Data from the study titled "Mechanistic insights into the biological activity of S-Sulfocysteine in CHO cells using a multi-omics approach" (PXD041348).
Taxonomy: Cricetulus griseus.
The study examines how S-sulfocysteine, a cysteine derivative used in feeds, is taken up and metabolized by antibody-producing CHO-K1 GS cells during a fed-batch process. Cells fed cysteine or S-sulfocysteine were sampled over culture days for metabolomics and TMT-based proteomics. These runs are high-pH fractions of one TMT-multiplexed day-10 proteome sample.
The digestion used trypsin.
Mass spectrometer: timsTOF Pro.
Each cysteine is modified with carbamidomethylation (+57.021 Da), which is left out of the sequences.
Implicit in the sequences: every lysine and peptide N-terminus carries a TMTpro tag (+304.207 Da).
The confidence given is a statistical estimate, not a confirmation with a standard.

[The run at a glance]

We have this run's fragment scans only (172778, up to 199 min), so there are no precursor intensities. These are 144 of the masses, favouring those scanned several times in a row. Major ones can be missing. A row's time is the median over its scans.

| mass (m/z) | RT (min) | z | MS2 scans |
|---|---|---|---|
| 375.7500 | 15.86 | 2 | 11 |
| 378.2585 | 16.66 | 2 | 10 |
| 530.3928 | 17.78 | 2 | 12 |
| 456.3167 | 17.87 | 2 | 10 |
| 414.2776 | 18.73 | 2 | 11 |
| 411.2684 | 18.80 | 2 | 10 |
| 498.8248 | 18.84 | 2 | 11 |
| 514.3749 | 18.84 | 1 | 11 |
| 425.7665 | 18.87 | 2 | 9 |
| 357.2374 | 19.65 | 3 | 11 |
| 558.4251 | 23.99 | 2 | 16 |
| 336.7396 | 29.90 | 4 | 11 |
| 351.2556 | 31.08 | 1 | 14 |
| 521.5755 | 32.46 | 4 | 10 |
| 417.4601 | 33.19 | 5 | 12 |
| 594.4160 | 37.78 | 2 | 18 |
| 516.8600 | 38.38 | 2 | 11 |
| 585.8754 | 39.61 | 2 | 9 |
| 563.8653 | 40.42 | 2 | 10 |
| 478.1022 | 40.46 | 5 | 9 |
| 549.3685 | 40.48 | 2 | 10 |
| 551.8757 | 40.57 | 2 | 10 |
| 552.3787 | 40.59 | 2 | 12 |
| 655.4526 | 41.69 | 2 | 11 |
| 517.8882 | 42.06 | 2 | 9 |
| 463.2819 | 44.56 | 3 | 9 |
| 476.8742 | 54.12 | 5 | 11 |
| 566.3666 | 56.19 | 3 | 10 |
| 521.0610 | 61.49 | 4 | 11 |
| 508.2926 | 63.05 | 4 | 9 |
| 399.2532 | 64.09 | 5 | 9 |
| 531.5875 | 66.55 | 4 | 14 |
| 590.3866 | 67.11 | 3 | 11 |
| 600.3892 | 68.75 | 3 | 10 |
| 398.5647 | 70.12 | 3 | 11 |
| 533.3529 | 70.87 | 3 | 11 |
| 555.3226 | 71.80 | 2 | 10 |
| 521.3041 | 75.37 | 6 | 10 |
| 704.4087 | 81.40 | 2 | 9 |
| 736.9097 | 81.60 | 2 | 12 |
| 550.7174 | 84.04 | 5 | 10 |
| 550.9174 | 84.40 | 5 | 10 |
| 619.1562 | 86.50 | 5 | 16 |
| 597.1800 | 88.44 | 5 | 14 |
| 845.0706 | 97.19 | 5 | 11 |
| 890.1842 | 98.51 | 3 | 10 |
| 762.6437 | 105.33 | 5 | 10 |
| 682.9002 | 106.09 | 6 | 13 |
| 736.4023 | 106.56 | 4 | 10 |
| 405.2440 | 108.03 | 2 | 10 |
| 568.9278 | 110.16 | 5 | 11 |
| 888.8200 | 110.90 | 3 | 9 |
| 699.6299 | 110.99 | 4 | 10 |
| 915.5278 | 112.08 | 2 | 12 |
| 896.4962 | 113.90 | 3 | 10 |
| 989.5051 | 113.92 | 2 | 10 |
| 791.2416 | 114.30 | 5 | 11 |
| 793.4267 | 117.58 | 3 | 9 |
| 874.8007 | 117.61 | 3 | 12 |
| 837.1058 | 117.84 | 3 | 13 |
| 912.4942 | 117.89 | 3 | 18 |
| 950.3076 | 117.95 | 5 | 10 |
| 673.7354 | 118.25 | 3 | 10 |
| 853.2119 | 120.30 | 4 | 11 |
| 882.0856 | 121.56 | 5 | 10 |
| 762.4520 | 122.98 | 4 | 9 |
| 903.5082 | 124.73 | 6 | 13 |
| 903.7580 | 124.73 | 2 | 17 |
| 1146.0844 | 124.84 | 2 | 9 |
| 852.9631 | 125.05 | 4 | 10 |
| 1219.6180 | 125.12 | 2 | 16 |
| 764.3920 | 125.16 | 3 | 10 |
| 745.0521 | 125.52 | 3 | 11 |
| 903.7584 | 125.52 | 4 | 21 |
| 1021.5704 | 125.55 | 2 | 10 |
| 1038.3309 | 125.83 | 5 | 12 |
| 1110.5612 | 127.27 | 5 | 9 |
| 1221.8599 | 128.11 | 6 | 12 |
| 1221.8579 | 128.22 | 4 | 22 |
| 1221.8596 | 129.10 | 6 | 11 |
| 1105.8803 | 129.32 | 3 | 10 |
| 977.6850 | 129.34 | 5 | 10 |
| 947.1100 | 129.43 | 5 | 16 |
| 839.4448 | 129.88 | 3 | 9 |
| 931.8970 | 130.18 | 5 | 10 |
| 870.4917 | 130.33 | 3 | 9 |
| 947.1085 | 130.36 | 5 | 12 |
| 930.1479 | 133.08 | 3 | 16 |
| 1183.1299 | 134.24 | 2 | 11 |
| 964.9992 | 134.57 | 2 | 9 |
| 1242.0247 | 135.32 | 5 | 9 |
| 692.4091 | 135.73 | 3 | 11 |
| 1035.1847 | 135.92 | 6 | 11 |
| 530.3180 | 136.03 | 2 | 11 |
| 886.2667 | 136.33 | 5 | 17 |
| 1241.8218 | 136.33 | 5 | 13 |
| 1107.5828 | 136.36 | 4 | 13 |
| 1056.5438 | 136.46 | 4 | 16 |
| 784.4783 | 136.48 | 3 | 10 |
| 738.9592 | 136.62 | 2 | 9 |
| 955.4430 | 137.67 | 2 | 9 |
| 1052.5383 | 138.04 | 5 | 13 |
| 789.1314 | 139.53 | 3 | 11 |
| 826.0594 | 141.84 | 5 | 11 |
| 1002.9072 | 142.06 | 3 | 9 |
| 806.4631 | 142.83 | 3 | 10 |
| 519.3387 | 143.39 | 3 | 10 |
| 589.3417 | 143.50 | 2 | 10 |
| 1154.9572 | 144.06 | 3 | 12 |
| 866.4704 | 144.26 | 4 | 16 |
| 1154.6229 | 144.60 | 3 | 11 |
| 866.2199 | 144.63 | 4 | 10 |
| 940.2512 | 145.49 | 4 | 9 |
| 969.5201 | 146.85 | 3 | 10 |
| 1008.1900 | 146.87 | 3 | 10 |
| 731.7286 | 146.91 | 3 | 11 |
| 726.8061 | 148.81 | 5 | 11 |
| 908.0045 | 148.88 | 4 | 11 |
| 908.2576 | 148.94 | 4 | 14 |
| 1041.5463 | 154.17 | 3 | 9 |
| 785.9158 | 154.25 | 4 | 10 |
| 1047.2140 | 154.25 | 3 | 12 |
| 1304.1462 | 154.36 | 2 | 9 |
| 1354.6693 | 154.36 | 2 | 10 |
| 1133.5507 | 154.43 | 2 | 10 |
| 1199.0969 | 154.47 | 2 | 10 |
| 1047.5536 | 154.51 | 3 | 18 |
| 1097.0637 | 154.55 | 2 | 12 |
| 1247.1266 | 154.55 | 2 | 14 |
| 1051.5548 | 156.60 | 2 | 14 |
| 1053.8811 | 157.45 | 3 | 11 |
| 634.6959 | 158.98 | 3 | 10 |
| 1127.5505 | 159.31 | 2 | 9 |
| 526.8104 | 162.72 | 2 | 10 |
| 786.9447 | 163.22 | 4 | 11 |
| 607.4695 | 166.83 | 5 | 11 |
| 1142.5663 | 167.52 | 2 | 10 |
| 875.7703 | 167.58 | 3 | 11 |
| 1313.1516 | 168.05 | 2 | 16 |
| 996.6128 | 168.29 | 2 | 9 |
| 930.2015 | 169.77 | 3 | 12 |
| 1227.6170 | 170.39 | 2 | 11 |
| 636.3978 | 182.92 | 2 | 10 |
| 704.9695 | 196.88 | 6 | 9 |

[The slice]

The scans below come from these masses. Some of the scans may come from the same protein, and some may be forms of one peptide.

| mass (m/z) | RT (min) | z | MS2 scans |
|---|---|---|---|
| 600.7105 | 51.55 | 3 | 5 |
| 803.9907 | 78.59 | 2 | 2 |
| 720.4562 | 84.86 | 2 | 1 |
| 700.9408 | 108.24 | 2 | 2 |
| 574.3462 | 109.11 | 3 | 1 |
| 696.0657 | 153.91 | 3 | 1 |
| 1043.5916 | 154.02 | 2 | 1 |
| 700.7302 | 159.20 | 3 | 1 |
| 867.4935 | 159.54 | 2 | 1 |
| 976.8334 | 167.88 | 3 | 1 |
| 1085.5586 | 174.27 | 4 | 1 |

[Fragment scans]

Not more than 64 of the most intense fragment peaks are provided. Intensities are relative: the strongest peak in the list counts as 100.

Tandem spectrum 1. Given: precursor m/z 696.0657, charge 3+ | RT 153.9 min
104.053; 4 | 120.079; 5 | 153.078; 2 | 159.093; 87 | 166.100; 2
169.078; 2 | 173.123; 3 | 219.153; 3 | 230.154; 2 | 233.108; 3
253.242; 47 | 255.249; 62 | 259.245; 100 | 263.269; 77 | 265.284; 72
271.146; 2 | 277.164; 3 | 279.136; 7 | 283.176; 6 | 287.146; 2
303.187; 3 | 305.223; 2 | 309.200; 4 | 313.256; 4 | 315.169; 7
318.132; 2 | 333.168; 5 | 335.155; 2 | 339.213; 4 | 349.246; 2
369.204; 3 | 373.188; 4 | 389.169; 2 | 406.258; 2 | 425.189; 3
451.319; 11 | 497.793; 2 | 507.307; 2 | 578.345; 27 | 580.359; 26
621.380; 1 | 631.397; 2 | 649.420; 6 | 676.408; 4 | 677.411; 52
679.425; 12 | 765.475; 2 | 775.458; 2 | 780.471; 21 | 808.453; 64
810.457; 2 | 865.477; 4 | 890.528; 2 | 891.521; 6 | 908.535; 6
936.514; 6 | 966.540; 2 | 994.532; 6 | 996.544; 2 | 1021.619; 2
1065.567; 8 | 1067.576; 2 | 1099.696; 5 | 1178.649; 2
Peak assignments: y1 (451.319), y2 (580.359), y3 (679.425), y4 (780.471), y5 (908.535), y6 (1021.619), b1 (406.258), b2 (507.307), b3 (578.345), b4 (677.411), b5 (808.453), b6 (994.532), b7 (1065.567), b8 (1178.649), y5-H2O (890.528), a4 (649.420), a6 (966.540), imm. M (104.053), imm. W (159.093)
Assignment: TTAVMWALQTVEK [high]
From: Transmembrane protein 205 (I79_005856, G3H6A2)

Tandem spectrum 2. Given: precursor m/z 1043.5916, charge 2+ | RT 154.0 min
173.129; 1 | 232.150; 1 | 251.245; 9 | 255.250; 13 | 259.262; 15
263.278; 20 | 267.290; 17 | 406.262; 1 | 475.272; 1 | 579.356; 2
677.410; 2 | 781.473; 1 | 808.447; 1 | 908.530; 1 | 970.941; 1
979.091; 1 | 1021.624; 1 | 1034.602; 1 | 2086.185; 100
Same neutral mass as scan 1, at another charge and at about the same time. Recurring here: scan 1's b1, b4, b5, y5 and y6.
Peak assignments: y5 (908.530), y6 (1021.624), b1 (406.262), b4 (677.410), b5 (808.447), parent-H2O++ (1034.602)
Assignment: TTAVMWALQTVEK [fairly high]
From: Transmembrane protein 205 (I79_005856, G3H6A2)

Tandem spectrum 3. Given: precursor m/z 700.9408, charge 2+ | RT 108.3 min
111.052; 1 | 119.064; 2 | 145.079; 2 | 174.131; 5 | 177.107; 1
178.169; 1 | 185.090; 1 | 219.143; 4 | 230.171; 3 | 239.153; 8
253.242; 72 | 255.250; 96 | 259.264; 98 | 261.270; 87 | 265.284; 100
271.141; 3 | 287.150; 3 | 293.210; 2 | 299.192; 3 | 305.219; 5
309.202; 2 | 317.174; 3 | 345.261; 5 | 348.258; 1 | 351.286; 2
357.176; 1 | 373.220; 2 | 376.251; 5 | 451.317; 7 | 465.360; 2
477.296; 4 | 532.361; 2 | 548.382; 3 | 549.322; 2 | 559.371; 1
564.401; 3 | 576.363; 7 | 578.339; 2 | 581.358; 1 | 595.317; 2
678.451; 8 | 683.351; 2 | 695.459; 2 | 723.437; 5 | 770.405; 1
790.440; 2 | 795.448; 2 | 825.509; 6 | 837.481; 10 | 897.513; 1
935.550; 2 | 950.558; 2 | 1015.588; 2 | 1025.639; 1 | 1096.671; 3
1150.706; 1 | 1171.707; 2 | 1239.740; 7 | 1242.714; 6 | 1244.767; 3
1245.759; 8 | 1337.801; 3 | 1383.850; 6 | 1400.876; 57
Peak assignments: y1 (451.317), y2 (564.401), y3 (678.451), y4 (825.509), y6 (1025.639), b1 (376.251), b2 (477.296), b3 (576.363), b4 (723.437), b5 (837.481), b6 (950.558), a1 (348.258), parent (1400.876)
Assignment: ATVFNLK [fairly high]
From: Eukaryotic translation initiation factor 2A (Eif2a, A0A8C2MH21)

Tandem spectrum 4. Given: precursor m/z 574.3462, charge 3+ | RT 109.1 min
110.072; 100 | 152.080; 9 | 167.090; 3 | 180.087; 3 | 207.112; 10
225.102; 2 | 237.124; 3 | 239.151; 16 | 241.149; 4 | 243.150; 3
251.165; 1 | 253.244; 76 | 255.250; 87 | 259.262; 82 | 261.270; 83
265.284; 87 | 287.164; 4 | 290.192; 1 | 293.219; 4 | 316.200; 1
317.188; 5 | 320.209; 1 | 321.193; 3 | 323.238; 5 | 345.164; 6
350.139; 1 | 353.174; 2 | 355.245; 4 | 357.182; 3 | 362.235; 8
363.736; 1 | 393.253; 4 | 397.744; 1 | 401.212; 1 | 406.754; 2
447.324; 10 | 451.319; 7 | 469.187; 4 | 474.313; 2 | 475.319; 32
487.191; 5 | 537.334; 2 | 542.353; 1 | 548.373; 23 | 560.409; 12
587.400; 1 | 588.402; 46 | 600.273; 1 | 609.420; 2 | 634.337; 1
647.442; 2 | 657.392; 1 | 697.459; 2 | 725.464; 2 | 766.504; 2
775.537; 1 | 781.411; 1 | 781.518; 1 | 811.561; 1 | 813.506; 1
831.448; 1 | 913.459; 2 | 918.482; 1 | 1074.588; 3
Peak assignments: y1 (451.319), y2 (548.373), y3 (647.442), b1 (362.235), b2 (475.319), b3 (588.402), b4 (725.464), b5++ (406.754), b7 (1074.588), b5-H2O++ (397.744), a2 (447.324), a3 (560.409), int(HSFD) (487.191), imm. H (110.072)
Assignment: GLLHSFDVPK [high]
From: Eukaryotic translation initiation factor 2A (Eif2a, A0A8C2MH21)

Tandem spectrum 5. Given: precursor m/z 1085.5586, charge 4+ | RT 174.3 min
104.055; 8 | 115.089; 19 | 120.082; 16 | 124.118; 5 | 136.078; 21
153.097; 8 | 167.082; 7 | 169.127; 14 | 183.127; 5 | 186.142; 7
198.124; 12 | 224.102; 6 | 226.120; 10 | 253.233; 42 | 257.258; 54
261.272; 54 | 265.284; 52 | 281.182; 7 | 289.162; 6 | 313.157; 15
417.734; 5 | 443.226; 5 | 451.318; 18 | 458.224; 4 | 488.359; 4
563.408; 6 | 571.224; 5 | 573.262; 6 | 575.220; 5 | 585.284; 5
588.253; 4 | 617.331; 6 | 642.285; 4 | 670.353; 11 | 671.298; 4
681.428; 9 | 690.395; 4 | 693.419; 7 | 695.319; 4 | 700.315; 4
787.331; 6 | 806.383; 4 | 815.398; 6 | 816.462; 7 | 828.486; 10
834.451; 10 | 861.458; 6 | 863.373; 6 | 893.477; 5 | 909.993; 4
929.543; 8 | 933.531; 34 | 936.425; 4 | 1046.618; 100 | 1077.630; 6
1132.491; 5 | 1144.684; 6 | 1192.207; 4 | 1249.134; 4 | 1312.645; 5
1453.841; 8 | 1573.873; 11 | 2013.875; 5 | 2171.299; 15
Peak assignments: y1 (451.318), y3 (681.428), y4 (828.486), y5 (929.543), y11 (1573.873), y22++ (1312.645), b6 (834.451), b7 (933.531), b8 (1046.618), b6-H2O (816.462), b12-H2O (1453.841), int(PQISMI) (670.353), imm. M (104.055), imm. F (120.082), imm. Y (136.078)
Assignment: NVTASGVIPQISMIMGPCAGGAVYSPALTDFTFMVK [fairly high]
From: Propionyl-CoA carboxylase beta chain, mitochondrial (Pccb, A0A8C2LTG5)

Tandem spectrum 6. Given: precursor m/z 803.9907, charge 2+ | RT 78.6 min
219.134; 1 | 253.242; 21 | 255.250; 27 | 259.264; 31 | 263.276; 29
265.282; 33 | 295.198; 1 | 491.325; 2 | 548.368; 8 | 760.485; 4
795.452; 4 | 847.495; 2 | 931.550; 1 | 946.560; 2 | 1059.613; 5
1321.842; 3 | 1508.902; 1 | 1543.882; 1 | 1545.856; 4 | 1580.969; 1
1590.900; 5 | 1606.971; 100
Peak assignments: y2 (548.368), y5 (847.495), y6 (946.560), b5 (760.485), b7 (931.550), b8 (1059.613), parent (1606.971)
Assignment: SVGIVGNQPK [fairly high]
From: Propionyl-CoA carboxylase beta chain, mitochondrial (Pccb, A0A8C2LTG5)

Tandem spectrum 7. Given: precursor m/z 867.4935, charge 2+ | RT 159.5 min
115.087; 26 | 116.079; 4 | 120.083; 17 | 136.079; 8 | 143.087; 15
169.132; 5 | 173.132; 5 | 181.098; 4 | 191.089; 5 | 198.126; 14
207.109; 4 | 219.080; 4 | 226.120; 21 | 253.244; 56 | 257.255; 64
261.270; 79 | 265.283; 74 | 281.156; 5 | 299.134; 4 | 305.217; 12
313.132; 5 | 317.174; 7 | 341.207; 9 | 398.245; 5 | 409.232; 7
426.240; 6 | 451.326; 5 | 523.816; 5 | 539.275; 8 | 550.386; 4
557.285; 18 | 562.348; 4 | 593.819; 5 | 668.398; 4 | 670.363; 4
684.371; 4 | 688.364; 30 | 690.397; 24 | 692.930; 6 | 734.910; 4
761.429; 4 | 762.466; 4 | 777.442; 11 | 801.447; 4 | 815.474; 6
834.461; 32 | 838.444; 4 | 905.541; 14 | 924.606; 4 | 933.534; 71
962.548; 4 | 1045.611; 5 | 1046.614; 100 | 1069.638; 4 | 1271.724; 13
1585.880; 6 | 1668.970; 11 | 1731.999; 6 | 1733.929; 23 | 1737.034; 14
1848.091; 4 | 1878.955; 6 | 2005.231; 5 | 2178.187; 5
Against scan 5, the neutral mass is about 2605.23 Da lighter. Shared peaks include that scan's b6, b7 and b8.
Peak assignments: y6 (688.364), y7 (801.447), b4 (690.397), b5 (777.442), b6 (834.461), b7 (933.534), b8 (1046.614), b10 (1271.724), y6-H2O (670.363), b13-NH3 (1585.880)
Assignment: NVTASGVIPQISMI [medium]
From: Propionyl-CoA carboxylase beta chain, mitochondrial (Pccb, A0A8C2LTG5), if the peptide is right

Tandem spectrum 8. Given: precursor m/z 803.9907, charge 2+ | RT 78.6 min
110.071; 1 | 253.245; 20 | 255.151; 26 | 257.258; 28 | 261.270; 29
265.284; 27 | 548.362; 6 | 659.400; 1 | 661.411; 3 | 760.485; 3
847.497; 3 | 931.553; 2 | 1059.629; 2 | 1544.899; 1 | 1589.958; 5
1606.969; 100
Same precursor as scan 6 and at about the same time. Recurring here: that scan's b5, b7, b8, y2 and y5.
Peak assignments: y2 (548.362), y5 (847.497), b4 (661.411), b5 (760.485), b7 (931.553), b8 (1059.629), y3-NH3 (659.400), parent (1606.969)
Assignment: SVGIVGNQPK [fairly high]
From: Propionyl-CoA carboxylase beta chain, mitochondrial (Pccb, A0A8C2LTG5)

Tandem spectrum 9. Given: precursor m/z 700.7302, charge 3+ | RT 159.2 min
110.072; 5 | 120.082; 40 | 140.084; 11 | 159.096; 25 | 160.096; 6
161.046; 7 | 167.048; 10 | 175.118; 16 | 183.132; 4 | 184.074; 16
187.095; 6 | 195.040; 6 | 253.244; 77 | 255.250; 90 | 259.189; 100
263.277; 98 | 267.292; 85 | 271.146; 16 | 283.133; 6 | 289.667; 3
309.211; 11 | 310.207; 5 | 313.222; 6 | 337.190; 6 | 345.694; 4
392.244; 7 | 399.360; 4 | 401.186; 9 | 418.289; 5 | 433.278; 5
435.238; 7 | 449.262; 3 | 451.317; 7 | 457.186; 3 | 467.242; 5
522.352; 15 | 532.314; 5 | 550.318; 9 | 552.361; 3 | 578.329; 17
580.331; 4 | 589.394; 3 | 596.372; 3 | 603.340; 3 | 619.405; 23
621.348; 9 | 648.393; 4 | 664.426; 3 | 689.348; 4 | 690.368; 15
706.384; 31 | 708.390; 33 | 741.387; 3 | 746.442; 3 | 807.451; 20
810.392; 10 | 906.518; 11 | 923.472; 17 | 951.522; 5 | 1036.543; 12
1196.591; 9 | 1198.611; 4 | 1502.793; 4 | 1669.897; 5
Peak assignments: y1 (451.317), y2 (522.352), y3 (619.405), y3++ (310.207), y5++ (433.278), b1 (392.244), b2 (578.329), b3 (706.384), b3-NH3 (689.348), a2 (550.318), imm. F (120.082)
Assignment: SWQPFLDGVFPAK [medium]
From: Eukaryotic translation initiation factor 2A (Eif2a, A0A8C2MH21), if the peptide is right

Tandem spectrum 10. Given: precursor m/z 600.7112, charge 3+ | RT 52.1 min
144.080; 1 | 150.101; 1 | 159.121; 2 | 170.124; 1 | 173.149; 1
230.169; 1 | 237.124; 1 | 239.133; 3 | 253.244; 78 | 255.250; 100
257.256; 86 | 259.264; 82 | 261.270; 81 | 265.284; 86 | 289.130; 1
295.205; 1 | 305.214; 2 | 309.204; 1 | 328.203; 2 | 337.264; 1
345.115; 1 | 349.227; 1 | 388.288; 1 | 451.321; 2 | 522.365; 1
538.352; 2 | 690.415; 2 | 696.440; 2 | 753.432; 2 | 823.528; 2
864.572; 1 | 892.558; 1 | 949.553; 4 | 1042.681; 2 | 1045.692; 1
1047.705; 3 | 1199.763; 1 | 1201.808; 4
Peak assignments: y1 (451.321), y2 (538.352), y4 (753.432), y6 (949.553), whole tag (305.214)
Assignment: NKPVTNSK [fairly high]
From: Eukaryotic translation initiation factor 2A (Eif2a, A0A8C2MH21)

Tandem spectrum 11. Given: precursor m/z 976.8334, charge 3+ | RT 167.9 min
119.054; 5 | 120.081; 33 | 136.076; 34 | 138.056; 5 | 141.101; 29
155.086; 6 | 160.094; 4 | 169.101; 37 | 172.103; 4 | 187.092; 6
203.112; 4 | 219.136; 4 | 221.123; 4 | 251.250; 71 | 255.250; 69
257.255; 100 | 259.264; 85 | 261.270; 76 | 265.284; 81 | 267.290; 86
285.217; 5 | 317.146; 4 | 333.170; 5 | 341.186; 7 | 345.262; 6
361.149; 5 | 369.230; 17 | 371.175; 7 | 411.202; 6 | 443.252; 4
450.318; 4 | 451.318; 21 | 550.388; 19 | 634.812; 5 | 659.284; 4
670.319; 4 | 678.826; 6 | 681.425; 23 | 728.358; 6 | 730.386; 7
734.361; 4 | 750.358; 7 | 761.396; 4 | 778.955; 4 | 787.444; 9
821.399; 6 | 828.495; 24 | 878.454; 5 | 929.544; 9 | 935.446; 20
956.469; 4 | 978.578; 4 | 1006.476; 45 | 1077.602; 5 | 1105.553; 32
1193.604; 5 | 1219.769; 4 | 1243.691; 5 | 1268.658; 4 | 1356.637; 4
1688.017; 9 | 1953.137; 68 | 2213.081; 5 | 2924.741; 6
Relative to scan 5, the neutral mass is about 1410.73 Da lighter. The peaks in common include scan 5's y1, y3, y4 and y5.
Peak assignments: y1 (451.318), y2 (550.388), y3 (681.425), y4 (828.495), y5 (929.544), y11++ (787.444), b4 (750.358), b5 (821.399), b7 (935.446), b8 (1006.476), b9 (1105.553), y10-NH3++ (730.386), imm. F (120.081), imm. Y (136.076)
Assignment: MGPCAGGAVYSPALTDFTFMVK [high]
From: Propionyl-CoA carboxylase beta chain, mitochondrial (Pccb, A0A8C2LTG5)

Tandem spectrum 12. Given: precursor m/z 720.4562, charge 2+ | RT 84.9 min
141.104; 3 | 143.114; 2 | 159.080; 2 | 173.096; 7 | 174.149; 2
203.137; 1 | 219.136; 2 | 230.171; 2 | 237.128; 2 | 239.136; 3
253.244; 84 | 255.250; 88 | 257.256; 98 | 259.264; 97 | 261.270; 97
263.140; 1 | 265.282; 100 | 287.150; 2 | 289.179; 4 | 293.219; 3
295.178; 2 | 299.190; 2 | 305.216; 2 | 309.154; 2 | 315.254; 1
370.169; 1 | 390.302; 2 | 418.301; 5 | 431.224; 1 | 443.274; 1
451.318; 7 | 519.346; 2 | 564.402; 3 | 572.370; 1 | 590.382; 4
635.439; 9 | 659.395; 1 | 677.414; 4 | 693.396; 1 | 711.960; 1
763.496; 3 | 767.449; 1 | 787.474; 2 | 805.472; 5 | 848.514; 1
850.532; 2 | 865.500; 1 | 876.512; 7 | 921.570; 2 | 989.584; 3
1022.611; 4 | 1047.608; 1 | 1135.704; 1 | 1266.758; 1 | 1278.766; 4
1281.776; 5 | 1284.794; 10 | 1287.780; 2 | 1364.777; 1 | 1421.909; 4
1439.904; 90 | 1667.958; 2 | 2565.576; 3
Peak assignments: y1 (451.318), y2 (564.402), y3 (635.439), y4 (763.496), y5 (850.532), y6 (921.570), y7 (1022.611), b1 (418.301), b2 (519.346), b3 (590.382), b4 (677.414), b5 (805.472), b6 (876.512), b7 (989.584), b3-H2O (572.370), b4-H2O (659.395), a1 (390.302), a6 (848.514), parent (1439.904), whole tag (305.216)
Assignment: ITASQALK [fairly high]
From: Cyclin-dependent kinase 7 (Cdk7, A0A9J7FDV1)

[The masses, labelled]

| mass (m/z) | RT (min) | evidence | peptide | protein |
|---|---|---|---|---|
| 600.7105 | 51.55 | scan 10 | NKPVTNSK | Eif2a |
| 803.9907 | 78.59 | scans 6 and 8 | SVGIVGNQPK | Pccb |
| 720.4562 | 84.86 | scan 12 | ITASQALK | Cdk7 |
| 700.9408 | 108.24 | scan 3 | ATVFNLK | Eif2a |
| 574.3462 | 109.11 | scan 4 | GLLHSFDVPK | Eif2a |
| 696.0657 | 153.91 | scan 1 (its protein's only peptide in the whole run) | TTAVMWALQTVEK | Transmembrane protein 205 (G3H6A2) (rests on one peptide) |
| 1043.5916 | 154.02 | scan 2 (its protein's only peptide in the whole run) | TTAVMWALQTVEK | Transmembrane protein 205 (G3H6A2) (rests on one peptide) |
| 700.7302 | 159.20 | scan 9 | SWQPFLDGVFPAK (uncertain) | Eif2a, if the peptide is right |
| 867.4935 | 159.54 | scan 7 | NVTASGVIPQISMI (uncertain) | Pccb, if the peptide is right |
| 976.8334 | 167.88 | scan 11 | MGPCAGGAVYSPALTDFTFMVK | Pccb |
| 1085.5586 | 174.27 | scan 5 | NVTASGVIPQISMIMGPCAGGAVYSPALTDFTFMVK | Pccb |

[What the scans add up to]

- Scans 3, 4 and 10: 3 peptides of Eukaryotic translation initiation factor 2A (Eif2a, A0A8C2MH21). These scans cover residues 78-87, 309-315 and 463-470 of its 592 residues. Scan 9 may belong here too.
- Scans 5, 6, 8 and 11: 3 peptides of Propionyl-CoA carboxylase beta chain, mitochondrial (Pccb, A0A8C2LTG5). These scans cover residues 183-218 and 351-360 of its 539 residues. Scan 7 may belong here too.